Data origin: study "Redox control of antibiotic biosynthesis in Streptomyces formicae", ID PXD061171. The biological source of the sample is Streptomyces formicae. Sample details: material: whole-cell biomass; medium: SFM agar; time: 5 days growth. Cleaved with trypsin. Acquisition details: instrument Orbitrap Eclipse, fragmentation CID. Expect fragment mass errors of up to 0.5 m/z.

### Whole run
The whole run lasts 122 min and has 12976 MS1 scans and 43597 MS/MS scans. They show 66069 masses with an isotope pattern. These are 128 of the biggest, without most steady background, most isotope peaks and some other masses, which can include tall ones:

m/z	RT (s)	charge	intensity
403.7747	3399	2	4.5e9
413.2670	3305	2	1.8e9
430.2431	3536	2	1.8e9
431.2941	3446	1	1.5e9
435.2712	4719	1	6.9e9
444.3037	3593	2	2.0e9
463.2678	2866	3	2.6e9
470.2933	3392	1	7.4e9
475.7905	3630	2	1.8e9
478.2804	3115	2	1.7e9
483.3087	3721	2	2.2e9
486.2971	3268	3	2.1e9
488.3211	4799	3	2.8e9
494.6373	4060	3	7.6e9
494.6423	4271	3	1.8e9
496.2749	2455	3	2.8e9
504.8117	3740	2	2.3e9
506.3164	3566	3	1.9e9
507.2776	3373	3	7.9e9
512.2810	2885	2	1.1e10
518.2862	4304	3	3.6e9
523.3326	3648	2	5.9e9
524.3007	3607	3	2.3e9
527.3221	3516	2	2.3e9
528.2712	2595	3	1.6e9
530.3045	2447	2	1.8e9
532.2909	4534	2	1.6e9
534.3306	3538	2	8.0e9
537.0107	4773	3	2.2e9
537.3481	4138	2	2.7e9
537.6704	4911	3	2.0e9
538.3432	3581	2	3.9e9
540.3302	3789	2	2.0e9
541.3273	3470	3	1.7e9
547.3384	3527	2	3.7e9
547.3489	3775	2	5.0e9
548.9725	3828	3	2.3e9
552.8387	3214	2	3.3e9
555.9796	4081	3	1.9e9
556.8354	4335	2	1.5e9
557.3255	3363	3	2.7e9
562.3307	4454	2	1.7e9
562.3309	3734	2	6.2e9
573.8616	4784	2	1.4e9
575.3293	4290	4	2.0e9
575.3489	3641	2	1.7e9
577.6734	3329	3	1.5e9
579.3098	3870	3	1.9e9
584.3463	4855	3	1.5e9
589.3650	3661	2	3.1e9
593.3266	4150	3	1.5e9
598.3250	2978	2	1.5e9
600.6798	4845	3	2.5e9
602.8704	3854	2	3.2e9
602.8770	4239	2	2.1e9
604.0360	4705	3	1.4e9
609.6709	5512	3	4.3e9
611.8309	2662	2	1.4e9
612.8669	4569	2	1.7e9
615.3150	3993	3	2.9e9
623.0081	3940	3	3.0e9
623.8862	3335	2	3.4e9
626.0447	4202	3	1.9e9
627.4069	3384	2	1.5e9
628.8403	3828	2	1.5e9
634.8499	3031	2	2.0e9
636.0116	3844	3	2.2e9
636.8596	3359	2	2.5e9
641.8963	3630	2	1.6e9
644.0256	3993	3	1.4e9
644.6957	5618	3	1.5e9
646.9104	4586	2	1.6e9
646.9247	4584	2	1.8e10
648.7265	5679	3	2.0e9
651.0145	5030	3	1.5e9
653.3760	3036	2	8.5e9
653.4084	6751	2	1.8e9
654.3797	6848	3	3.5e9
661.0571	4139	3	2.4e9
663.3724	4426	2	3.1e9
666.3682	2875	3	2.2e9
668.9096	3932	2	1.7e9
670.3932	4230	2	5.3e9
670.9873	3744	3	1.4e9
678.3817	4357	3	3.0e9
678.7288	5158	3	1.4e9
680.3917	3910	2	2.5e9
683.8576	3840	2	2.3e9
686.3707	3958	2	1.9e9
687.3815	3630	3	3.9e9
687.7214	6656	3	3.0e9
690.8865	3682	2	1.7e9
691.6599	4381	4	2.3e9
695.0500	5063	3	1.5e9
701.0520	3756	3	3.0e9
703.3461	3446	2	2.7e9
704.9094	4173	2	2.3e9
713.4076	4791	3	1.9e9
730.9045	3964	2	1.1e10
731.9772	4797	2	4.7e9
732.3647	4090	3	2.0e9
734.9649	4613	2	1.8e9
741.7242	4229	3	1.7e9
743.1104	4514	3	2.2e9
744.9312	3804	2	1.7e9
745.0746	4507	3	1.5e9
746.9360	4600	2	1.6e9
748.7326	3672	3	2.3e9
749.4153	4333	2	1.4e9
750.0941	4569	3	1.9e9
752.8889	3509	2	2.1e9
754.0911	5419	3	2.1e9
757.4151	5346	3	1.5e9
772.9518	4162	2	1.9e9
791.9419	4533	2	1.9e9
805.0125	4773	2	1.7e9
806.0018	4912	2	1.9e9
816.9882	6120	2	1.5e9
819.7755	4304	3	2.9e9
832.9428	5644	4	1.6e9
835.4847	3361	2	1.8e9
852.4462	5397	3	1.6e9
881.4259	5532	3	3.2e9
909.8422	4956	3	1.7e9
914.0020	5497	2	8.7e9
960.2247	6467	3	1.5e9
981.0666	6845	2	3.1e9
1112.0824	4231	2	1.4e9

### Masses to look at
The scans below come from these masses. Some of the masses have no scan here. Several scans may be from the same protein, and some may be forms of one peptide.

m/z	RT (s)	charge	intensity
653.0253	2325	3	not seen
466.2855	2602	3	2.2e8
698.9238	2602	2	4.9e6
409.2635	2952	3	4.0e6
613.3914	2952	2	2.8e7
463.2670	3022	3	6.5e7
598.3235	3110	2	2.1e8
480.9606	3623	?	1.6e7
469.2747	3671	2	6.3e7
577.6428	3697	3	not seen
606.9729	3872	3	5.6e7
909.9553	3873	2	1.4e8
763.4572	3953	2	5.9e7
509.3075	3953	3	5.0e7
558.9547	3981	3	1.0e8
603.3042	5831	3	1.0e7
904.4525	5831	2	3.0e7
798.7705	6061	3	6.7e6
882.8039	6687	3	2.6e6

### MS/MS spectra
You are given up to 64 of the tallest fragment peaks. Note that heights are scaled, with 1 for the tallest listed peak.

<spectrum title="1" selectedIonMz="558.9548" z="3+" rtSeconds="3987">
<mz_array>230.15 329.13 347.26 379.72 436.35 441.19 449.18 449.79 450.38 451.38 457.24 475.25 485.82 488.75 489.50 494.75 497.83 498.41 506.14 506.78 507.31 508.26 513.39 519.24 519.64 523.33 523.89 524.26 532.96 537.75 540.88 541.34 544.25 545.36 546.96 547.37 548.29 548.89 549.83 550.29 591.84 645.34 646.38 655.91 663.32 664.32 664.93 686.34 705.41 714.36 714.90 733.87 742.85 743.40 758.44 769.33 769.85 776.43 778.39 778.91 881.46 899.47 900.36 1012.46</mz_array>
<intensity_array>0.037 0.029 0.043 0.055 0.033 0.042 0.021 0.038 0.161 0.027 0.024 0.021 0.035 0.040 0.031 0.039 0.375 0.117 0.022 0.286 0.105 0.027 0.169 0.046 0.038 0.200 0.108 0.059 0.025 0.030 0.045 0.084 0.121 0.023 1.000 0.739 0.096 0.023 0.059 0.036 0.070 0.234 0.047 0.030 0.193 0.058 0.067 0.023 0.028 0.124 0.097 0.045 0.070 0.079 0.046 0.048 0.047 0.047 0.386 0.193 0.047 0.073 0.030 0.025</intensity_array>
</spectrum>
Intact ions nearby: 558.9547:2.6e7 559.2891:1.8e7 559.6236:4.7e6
Ions assigned:
y3-H2O+: 230.15
y4-H2O+: 329.13
y4+: 347.26
b6++: 450.38
y5-H2O+: 457.24
y5+: 475.25
b7-H2O++: 497.83
b7++: 506.78
y6-H2O+: 544.25
y6-H2O+ 13C: 545.36
y7-H2O+: 645.34
y7-H2O+ 13C: 646.38
y7+: 663.32
y7+ 13C: 664.32
b11++: 714.36
y8+: 776.43
b13++: 778.39
b6-H2O+: 881.46
b6+: 899.47
b6+ 13C: 900.36
b7+: 1012.46
Peptide: [TMTpro]-FSSDGTITSQVGAT, 0.90

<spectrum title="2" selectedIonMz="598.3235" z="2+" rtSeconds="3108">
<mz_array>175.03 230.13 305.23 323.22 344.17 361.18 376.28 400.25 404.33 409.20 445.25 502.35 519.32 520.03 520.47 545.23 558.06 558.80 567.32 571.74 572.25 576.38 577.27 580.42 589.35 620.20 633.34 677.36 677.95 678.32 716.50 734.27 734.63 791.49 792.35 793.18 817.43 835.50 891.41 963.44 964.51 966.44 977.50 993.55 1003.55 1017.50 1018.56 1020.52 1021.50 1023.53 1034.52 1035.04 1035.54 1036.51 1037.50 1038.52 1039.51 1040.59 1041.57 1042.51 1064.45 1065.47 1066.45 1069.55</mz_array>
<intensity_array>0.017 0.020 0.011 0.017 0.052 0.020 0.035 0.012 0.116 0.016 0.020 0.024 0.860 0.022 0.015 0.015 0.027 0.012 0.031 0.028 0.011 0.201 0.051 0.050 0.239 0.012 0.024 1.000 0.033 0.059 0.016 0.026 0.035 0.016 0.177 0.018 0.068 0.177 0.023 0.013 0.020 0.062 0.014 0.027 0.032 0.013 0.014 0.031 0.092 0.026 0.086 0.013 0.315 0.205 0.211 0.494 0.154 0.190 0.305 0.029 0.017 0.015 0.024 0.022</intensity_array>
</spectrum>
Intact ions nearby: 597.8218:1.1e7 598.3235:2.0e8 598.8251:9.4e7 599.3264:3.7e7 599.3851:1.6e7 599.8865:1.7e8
Ions assigned:
y2-NH3+: 344.17
y2+: 361.18
a1+: 376.28
b1+: 404.33
y3-NH3+: 445.25
b2-NH3+: 502.35
b2+: 519.32
b3+: 576.38
b3+ 13C: 577.27
parent-H2O++: 589.35
b4+: 633.34
y6+: 677.36
y7+: 792.35
y7+ 13C: 793.18
b6-H2O+: 817.43
b6+: 835.50
a7+: 993.55
b7-H2O+: 1003.55
b7+: 1021.50
Peptide: [TMTpro]-VDGGTTWR, 0.99

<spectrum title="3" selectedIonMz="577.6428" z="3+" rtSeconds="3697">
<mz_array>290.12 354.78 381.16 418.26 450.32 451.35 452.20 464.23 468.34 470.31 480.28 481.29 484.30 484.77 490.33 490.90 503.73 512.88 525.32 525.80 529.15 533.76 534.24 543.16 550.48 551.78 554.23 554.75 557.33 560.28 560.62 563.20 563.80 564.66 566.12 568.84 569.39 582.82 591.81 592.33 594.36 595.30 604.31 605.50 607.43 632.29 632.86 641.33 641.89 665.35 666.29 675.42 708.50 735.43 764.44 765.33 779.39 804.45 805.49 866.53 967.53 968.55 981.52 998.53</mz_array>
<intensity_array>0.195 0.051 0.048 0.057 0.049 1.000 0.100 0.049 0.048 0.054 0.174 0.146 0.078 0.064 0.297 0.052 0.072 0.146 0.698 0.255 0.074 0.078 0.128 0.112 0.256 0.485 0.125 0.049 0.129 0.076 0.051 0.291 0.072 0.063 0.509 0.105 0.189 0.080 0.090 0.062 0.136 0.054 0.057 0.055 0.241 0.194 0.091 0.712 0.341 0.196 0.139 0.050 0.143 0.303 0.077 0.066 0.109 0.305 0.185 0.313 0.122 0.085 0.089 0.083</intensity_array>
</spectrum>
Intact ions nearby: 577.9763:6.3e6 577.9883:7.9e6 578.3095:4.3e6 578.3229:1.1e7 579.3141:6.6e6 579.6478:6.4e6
Ions assigned:
y8++: 464.23
y4+: 480.28
b6++: 484.30
b7++: 534.24
b8-H2O++: 560.28
b8++: 569.39
y5+: 594.36
y5+ 13C: 595.30
b3+: 604.31
y6+: 665.35
b4+: 675.42
y7+: 764.44
b12++: 779.39
b5+: 804.45
b5+ 13C: 805.49
b6+: 967.53
b6+ 13C: 968.55
Peptide: [TMTpro]-EGLAEYVANPAHR, 0.90

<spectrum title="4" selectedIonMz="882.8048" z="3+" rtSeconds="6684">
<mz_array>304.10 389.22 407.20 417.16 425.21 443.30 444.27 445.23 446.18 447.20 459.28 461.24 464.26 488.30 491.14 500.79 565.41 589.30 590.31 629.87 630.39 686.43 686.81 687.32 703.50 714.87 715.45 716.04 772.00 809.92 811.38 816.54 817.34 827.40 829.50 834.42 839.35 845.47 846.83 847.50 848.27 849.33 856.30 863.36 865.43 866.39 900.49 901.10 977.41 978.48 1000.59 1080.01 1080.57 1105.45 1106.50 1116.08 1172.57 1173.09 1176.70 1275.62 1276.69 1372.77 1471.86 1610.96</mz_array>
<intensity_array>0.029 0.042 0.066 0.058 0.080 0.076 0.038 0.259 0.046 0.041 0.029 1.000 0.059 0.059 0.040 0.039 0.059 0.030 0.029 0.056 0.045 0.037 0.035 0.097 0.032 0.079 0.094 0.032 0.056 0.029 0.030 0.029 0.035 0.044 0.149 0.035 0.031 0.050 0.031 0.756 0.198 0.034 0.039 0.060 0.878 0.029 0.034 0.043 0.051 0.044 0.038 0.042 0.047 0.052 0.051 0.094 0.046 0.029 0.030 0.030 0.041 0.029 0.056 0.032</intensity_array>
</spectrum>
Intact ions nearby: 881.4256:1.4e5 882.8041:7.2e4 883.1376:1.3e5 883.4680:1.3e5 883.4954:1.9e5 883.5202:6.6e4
Ions assigned:
y2+: 304.10
y3+: 417.16
y4+: 488.30
b2+: 491.14
b4+: 703.50
b11++: 714.87
b5+: 816.54
y8+: 977.41
b7+: 1000.59
b17++: 1080.01
y9+: 1105.45
y11+: 1275.62
Peptide: [TMTpro]-DALVLALEELGLQEC[Carbamidomethyl]EAALER, 0.90

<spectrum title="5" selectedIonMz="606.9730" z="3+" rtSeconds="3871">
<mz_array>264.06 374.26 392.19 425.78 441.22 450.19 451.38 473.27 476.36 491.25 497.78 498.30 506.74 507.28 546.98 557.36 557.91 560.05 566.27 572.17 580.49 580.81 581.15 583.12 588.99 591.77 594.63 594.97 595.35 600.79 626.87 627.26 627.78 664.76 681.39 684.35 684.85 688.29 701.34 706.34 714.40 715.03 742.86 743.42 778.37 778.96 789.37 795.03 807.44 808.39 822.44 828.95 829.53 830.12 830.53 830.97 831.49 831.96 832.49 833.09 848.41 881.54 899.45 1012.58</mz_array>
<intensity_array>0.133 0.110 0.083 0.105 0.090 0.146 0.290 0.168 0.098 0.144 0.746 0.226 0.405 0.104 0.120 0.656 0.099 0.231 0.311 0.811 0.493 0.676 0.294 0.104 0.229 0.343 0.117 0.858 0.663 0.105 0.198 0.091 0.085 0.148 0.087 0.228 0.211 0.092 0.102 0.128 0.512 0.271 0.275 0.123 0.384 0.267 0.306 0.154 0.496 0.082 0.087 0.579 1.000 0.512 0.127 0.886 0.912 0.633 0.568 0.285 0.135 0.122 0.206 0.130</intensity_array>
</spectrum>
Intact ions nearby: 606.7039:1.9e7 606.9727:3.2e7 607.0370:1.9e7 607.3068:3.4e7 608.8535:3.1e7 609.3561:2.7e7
Relative to scan 1, this peptide measures about 144.05 Da heavier. Shared peaks include scan 1's b6+, b7+, b11++ and b13++. Moved by the same mass: scan 1's y4+ to 491.25 (y6+ here), y7+ to 807.44 (y9+ here).
Ions assigned:
y3+: 264.06
y5-H2O+: 374.26
y5+: 392.19
y6-H2O+: 473.27
y6+: 491.25
b8++: 557.36
b9-H2O++: 591.77
b9++: 600.79
b10++: 664.76
y8+: 706.34
b11++: 714.40
b12++: 742.86
b13++: 778.37
y9+: 807.44
y9+ 13C: 808.39
b14++: 828.95
b6+: 899.45
b7+: 1012.58
Peptide: [TMTpro]-FSSDGTITSQVGATGS, 0.90

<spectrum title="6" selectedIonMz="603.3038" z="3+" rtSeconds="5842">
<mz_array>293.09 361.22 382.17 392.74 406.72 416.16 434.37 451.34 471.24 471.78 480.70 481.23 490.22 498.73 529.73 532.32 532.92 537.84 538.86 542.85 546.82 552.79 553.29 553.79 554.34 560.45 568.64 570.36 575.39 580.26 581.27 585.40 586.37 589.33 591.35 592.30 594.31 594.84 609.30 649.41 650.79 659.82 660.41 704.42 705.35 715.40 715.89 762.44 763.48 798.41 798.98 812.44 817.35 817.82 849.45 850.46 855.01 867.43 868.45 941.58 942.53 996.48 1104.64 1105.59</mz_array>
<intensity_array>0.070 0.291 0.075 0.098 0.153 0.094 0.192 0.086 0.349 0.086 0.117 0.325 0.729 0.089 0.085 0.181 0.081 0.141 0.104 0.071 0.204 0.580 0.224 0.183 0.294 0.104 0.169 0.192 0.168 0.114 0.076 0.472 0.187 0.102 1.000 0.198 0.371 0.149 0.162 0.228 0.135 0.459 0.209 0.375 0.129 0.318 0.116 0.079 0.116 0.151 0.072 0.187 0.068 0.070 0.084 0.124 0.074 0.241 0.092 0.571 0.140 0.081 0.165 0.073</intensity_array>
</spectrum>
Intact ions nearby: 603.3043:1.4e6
Ions assigned:
y2+: 361.22
y6++: 434.37
b5++: 471.24
y3+: 490.22
y7++: 498.73
b6++: 552.79
y8++: 580.26
y4+: 591.35
y4+ 13C: 592.30
b7++: 609.30
b3+: 649.41
b8++: 659.82
y5+: 704.42
y5+ 13C: 705.35
b9-H2O++: 715.40
b4+: 812.44
b10++: 817.35
y6-NH3+: 850.46
y6+: 867.43
y6+ 13C: 868.45
b5+: 941.58
b5+ 13C: 942.53
y7+: 996.48
b6+: 1104.64
b6+ 13C: 1105.59
Peptide: [TMTpro]-ASWYEYITEWR, 0.99

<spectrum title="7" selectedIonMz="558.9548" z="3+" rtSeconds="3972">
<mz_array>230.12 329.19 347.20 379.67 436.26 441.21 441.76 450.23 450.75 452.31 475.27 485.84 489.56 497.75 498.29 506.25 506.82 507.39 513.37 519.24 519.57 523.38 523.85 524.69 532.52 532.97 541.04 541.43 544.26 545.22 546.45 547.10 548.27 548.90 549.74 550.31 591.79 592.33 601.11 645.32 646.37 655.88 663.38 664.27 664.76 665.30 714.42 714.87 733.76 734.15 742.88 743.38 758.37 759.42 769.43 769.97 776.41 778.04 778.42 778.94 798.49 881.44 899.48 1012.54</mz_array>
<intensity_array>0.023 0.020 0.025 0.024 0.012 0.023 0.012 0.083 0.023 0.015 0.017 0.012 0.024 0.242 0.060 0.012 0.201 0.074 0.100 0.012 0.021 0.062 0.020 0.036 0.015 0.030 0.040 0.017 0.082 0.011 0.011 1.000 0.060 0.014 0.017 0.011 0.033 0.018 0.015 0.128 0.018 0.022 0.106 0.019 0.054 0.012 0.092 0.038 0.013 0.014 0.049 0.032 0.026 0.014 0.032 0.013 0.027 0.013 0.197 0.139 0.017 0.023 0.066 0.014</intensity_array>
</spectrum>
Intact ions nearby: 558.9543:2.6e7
Same precursor as scan 1 and at about the same time. Shared peaks include scan 1's b6+, b6++, b7++, b11++, b13++, y4+, y7+ and y8+.
Ions assigned:
y3-H2O+: 230.12
y4-H2O+: 329.19
y4+: 347.20
b6++: 450.23
b7-H2O++: 497.75
b7++: 506.82
y6-H2O+: 544.26
y6-H2O+ 13C: 545.22
b9-H2O++: 591.79
y7-H2O+: 645.32
y7-H2O+ 13C: 646.37
b10-H2O++: 655.88
y7+: 663.38
y7+ 13C: 664.27
b10++: 664.76
b11++: 714.42
b12++: 742.88
y8-H2O+: 758.37
y8-H2O+ 13C: 759.42
b13-H2O++: 769.43
y8+: 776.41
b13++: 778.42
b6-H2O+: 881.44
b6+: 899.48
Peptide: [TMTpro]-FSSDGTITSQVGAT, 0.90

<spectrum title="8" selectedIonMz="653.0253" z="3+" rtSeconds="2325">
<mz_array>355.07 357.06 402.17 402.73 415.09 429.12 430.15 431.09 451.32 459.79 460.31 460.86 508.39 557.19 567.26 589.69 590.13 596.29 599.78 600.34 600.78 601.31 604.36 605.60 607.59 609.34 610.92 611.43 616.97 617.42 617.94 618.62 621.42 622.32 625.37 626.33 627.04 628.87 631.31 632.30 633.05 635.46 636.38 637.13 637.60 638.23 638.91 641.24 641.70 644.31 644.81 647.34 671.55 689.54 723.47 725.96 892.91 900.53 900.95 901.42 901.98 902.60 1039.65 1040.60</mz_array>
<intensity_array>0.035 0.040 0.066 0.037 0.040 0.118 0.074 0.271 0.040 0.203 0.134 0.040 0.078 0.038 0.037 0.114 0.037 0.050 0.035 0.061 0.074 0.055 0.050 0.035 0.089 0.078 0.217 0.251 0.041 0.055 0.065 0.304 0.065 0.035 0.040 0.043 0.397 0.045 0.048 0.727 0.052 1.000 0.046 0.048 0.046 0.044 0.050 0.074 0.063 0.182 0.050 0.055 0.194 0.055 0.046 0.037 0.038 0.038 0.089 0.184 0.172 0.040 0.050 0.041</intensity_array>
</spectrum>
Ions assigned:
y1+: 451.32
b5++: 459.79
y2+: 508.39
y3+: 609.34
y10++: 635.46
b3-NH3+: 671.55
y5+: 723.47
b5-H2O+: 900.53
b5-NH3+: 901.42
y8+: 1039.65
y8+ 13C: 1040.60
Peptide: [TMTpro]-RLNDDQSTGGTGK[TMTpro], 0.99

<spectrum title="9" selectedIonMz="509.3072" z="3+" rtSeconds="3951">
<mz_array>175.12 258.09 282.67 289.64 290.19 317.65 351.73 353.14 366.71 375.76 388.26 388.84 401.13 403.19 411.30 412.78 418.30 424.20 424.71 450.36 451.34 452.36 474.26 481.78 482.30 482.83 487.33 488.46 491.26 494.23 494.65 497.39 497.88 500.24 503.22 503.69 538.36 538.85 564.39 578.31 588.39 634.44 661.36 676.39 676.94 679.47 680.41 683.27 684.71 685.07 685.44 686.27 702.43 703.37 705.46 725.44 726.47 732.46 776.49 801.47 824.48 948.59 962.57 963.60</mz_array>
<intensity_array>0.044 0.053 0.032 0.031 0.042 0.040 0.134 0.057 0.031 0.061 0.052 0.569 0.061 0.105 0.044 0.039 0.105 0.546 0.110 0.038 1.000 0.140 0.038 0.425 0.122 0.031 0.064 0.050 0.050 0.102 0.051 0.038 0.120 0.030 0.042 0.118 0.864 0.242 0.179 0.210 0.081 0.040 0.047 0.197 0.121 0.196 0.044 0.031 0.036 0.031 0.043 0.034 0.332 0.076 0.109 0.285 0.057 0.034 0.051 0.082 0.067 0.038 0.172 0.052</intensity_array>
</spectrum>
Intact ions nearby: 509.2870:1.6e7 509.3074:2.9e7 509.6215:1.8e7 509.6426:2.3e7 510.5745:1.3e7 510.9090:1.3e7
Ions assigned:
y4++: 375.76
b5++: 388.84
y5++: 411.30
b6++: 424.20
y1+: 451.34
y1+ 13C: 452.36
b7++: 481.78
b8++: 538.36
y2+: 564.39
b3+: 634.44
y3+: 679.47
y3+ 13C: 680.41
b4+: 705.46
y4-H2O+: 732.46
b5+: 776.49
b7+: 962.57
b7+ 13C: 963.60
Peptide: [TMTpro]-SELAAADLK[TMTpro], 0.99

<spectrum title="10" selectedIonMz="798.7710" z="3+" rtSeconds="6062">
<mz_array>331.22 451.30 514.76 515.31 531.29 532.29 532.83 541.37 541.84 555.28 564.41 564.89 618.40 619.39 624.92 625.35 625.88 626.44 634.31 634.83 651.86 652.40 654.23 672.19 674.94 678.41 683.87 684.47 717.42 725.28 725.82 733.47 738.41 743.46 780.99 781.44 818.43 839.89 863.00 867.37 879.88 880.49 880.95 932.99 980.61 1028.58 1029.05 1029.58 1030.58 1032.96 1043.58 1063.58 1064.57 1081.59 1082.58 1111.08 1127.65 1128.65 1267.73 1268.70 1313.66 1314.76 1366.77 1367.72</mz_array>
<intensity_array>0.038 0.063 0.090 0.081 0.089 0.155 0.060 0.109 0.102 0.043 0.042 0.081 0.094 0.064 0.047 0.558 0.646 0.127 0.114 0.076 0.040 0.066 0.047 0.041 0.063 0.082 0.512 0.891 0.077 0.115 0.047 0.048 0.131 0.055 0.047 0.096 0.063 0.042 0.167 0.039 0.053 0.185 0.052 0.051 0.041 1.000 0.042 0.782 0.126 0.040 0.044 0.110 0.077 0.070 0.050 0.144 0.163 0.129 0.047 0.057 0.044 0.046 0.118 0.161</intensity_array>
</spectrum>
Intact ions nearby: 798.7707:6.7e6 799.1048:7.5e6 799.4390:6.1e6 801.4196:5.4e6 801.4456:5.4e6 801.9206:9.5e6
Ions assigned:
y3+: 331.22
y10++: 514.76
y5+: 531.29
b8++: 541.37
y11-H2O++: 555.28
y11++: 564.41
y6+: 618.40
b9++ or b4-NH3+: 634.31
b10-H2O++: 674.94
b10++: 683.87
y7+: 717.42
b5+: 738.41
y8+: 818.43
b6+: 867.37
b14-H2O++ or b14-NH3++: 880.49
b7+: 980.61
y10+: 1028.58
b8-H2O+: 1063.58
b8-H2O+ 13C: 1064.57
b8+: 1081.59
b8+ 13C: 1082.58
b19++: 1111.08
y11+: 1127.65
y11+ 13C: 1128.65
b9+: 1267.73
y12+: 1313.66
b10+: 1366.77
Peptide: [TMTpro]-AAGFSELTWVPLTVSEAGVR, 0.99

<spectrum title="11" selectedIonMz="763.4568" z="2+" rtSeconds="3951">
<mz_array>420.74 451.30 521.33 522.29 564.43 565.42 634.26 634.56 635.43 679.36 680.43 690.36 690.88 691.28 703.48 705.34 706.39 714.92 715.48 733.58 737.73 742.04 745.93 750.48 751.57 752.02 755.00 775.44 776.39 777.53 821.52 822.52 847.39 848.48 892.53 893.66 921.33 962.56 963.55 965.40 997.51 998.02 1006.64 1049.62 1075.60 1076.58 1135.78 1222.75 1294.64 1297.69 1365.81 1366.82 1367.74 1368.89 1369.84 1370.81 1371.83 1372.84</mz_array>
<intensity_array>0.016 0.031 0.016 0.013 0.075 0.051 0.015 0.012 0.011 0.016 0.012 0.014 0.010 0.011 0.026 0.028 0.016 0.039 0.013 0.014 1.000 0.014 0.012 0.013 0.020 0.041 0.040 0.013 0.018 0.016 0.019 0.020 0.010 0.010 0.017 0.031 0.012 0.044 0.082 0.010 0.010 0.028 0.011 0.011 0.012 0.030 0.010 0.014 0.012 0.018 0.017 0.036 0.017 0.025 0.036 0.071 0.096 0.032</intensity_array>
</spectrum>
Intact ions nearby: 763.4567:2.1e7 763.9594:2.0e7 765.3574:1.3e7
Same neutral mass as scan 9, in a different charge state and at about the same time. The peaks in common include scan 9's b4+, b7+, y1+ and y2+.
Ions assigned:
y1+: 451.30
y2+: 564.43
b4+: 705.34
b4+ 13C: 706.39
b7+: 962.56
Peptide: [TMTpro]-SELAAADLK[TMTpro], 0.90

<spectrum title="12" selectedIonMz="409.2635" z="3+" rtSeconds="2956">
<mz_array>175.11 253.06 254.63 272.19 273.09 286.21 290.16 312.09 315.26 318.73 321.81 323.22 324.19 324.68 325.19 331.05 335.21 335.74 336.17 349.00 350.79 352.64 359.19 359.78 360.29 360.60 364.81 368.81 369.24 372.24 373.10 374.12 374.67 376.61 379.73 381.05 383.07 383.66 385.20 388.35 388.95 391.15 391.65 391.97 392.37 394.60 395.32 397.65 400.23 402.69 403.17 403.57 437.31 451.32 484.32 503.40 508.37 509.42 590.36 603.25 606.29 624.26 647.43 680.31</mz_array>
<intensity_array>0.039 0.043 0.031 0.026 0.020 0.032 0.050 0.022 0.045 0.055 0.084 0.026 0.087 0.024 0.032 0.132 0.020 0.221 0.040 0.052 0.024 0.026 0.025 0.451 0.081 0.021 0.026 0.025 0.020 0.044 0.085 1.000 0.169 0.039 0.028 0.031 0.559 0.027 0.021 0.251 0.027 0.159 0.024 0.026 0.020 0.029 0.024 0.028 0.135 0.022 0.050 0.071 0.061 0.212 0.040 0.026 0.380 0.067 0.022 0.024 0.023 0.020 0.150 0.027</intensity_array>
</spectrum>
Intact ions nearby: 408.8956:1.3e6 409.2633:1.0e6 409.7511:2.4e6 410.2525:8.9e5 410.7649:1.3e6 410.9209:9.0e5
Ions assigned:
b4++: 324.19
b5++: 359.78
b6++: 388.35
y1+: 451.32
b2+: 503.40
y2+: 508.37
y2+ 13C: 509.42
b3+: 590.36
b4+: 647.43
Peptide: [TMTpro]-VVSGAGK[TMTpro], 0.90

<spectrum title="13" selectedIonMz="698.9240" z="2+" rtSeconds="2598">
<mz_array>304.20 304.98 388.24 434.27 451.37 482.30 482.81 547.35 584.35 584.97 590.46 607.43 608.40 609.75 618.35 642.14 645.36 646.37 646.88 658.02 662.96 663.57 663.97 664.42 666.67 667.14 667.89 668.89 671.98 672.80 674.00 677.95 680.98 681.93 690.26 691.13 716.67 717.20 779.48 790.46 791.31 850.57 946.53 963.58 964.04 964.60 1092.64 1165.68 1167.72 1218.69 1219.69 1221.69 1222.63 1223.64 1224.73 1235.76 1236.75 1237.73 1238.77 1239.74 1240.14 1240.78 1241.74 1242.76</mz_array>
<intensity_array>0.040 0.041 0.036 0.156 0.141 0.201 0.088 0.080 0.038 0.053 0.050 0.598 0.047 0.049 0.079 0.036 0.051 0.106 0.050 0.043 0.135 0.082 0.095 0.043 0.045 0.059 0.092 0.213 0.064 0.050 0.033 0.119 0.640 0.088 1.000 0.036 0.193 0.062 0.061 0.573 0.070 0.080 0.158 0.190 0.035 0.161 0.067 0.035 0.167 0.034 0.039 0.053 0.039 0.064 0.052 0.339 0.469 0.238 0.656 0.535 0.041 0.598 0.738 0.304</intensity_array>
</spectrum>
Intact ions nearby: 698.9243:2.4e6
Ions assigned:
b1+: 434.27
y1+: 451.37
y6++: 482.30
b2+: 547.35
y2+: 607.43
y2+ 13C: 608.40
b3+: 618.35
parent-H2O++: 690.26
y4+: 779.48
b5+: 790.46
b5+ 13C: 791.31
y5+: 850.57
b6+: 946.53
y6+: 963.58
Peptide: [TMTpro]-ELAGDRK[TMTpro], 0.95

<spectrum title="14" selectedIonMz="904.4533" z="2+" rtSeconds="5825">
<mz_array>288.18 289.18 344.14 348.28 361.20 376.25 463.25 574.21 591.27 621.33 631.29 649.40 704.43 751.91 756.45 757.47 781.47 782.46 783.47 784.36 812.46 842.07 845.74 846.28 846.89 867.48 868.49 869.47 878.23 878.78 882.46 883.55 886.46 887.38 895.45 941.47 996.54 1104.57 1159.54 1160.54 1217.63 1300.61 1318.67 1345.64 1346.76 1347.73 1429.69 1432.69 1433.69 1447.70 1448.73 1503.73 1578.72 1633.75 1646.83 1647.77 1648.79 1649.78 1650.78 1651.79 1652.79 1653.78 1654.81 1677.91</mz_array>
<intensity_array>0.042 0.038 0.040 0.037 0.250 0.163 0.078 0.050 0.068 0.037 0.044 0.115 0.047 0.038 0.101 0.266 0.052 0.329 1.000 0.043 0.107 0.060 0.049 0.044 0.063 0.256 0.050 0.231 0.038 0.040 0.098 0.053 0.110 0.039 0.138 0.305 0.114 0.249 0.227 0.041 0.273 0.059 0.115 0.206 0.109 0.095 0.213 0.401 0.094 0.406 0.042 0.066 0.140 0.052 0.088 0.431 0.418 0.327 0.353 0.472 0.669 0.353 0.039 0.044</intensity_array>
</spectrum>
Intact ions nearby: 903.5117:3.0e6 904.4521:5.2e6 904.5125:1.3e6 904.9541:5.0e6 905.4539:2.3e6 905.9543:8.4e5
Same neutral mass as scan 6, in a different charge state and at about the same time. Recurring here: that scan's b4+, b5+, b6+, y2+, y4+, y5+, y6+ and y7+.
Ions assigned:
y2-NH3+: 344.14
a1+: 348.28
y2+: 361.20
b1+: 376.25
b2+: 463.25
y4-NH3+: 574.21
y4+: 591.27
a3+: 621.33
b3-H2O+: 631.29
b3+: 649.40
y5+: 704.43
b4+: 812.46
y6+: 867.48
y6+ 13C: 868.49
parent-H2O++: 895.45
b5+: 941.47
y7+: 996.54
b6+: 1104.57
y8+: 1159.54
y8+ 13C: 1160.54
b7+: 1217.63
b8-H2O+: 1300.61
b8+: 1318.67
y9+: 1345.64
y9+ 13C: 1346.76
b9-H2O+: 1429.69
y10+: 1432.69
y10+ 13C: 1433.69
b9+: 1447.70
b9+ 13C: 1448.73
b10+: 1633.75
Peptide: [TMTpro]-ASWYEYITEWR, 0.99

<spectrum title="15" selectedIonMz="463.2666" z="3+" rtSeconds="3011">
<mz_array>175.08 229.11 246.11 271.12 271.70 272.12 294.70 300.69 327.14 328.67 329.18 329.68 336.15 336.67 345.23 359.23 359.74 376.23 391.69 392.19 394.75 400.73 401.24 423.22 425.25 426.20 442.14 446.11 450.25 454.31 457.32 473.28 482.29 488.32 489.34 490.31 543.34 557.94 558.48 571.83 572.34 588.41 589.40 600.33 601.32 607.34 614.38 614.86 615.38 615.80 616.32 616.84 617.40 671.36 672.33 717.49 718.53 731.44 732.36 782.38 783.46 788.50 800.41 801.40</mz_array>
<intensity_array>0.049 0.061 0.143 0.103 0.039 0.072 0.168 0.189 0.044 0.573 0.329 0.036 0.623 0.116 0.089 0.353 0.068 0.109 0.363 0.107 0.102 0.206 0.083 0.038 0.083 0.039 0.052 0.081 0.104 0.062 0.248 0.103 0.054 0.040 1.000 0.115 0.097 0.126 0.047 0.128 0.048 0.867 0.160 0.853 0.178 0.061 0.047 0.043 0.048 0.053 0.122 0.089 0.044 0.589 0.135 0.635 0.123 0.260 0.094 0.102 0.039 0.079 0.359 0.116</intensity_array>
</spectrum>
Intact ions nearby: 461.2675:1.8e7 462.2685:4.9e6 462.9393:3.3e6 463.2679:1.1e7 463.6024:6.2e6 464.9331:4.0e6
Ions assigned:
y1+: 175.08
y4++: 229.11
y6-H2O++: 327.14
y6++: 336.15
y7++: 400.73
y8++: 450.25
b2+: 489.34
b2+ 13C: 490.31
y5+: 572.34
b3+: 588.41
b3+ 13C: 589.40
b9++: 607.34
y6+: 671.36
y6+ 13C: 672.33
b4+: 717.49
b4+ 13C: 718.53
y7-H2O+: 782.38
y7-H2O+ 13C: 783.46
y7+: 800.41
y7+ 13C: 801.40
Peptide: [TMTpro]-LAVEVDGQPR, 0.60 or [TMTpro]-LAVVEDGQPR, 0.15 or anything else, 0.25

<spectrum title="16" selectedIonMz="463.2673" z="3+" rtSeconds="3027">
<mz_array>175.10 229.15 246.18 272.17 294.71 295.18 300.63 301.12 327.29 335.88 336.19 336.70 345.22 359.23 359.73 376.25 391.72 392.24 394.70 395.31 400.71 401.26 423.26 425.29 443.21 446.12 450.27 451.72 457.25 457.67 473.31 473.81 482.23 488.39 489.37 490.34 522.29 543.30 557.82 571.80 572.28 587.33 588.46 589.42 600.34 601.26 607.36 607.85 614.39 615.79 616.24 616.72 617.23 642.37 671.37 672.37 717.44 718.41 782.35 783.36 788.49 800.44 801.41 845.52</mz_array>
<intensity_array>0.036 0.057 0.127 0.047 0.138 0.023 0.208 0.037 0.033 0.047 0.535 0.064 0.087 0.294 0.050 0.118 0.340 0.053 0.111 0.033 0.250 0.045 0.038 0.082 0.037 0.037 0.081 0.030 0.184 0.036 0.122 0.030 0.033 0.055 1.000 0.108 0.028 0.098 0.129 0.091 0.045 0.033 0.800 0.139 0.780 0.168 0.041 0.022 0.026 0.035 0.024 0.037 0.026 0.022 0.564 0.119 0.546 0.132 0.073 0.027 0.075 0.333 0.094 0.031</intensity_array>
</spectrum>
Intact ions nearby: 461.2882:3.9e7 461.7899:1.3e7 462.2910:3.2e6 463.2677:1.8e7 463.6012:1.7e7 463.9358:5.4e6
Ions assigned:
y1+: 175.10
y4++: 229.15
y2+: 272.17
b3++: 294.71
y6++: 336.19
b4++: 359.23
y7-H2O++: 391.72
y7++: 400.71
y8++: 450.27
y4+: 457.25
b2+: 489.37
b2+ 13C: 490.34
y5+: 572.28
b3+: 588.46
b3+ 13C: 589.42
b9++: 607.36
y6+: 671.37
y6+ 13C: 672.37
b4+: 717.44
b4+ 13C: 718.41
y7+: 800.44
y7+ 13C: 801.41
Peptide: [TMTpro]-LAVEVDGQPR, 0.60 or [TMTpro]-LAVVEDGQPR, 0.15 or anything else, 0.25

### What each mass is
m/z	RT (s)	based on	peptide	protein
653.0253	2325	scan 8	[TMTpro]-RLNDDQSTGGTGK[TMTpro]	Amine oxidase (A0A291QHY4)
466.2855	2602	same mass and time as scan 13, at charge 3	[TMTpro]-ELAGDRK[TMTpro]	Amine oxidase (A0A291QHY4)
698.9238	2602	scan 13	[TMTpro]-ELAGDRK[TMTpro]	Amine oxidase (A0A291QHY4)
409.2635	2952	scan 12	[TMTpro]-VVSGAGK[TMTpro]	Amine oxidase (A0A291QHY4)
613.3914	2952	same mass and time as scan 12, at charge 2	[TMTpro]-VVSGAGK[TMTpro]	Amine oxidase (A0A291QHY4)
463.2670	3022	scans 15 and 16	[TMTpro]-LAVEVDGQPR (uncertain)	-
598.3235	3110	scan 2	[TMTpro]-VDGGTTWR	Amine oxidase (A0A291QHY4)
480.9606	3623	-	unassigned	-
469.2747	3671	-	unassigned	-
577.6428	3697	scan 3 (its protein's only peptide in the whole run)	[TMTpro]-EGLAEYVANPAHR	Transcriptional regulator, MarR family (A0A291QC55) (rests on one peptide)
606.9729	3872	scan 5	[TMTpro]-FSSDGTITSQVGATGS	Amine oxidase (A0A291QHY4)
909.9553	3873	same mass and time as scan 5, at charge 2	[TMTpro]-FSSDGTITSQVGATGS	Amine oxidase (A0A291QHY4)
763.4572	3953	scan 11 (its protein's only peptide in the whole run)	[TMTpro]-SELAAADLK[TMTpro]	egtD (rests on one peptide)
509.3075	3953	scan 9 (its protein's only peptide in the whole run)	[TMTpro]-SELAAADLK[TMTpro]	egtD (rests on one peptide)
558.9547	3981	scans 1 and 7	[TMTpro]-FSSDGTITSQVGAT	Amine oxidase (A0A291QHY4)
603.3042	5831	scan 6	[TMTpro]-ASWYEYITEWR	Amine oxidase (A0A291QHY4)
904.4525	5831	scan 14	[TMTpro]-ASWYEYITEWR	Amine oxidase (A0A291QHY4)
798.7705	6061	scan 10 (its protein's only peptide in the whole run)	[TMTpro]-AAGFSELTWVPLTVSEAGVR	Methyltransferase (A0A291Q0T4) (rests on one peptide)
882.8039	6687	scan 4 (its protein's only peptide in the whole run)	[TMTpro]-DALVLALEELGLQEC[Carbamidomethyl]EAALER	Transcriptional regulator PqrA, TetR family (A0A291Q4C9) (rests on one peptide)

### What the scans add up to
- Scans 1, 2, 5, 6, 7, 8, 12, 13 and 14: 7 peptides of Amine oxidase (KY5_6313, A0A291QHY4). These scans cover residues 60-67, 167-179, 196-222, 297-303 and 310-316 of its 439 residues.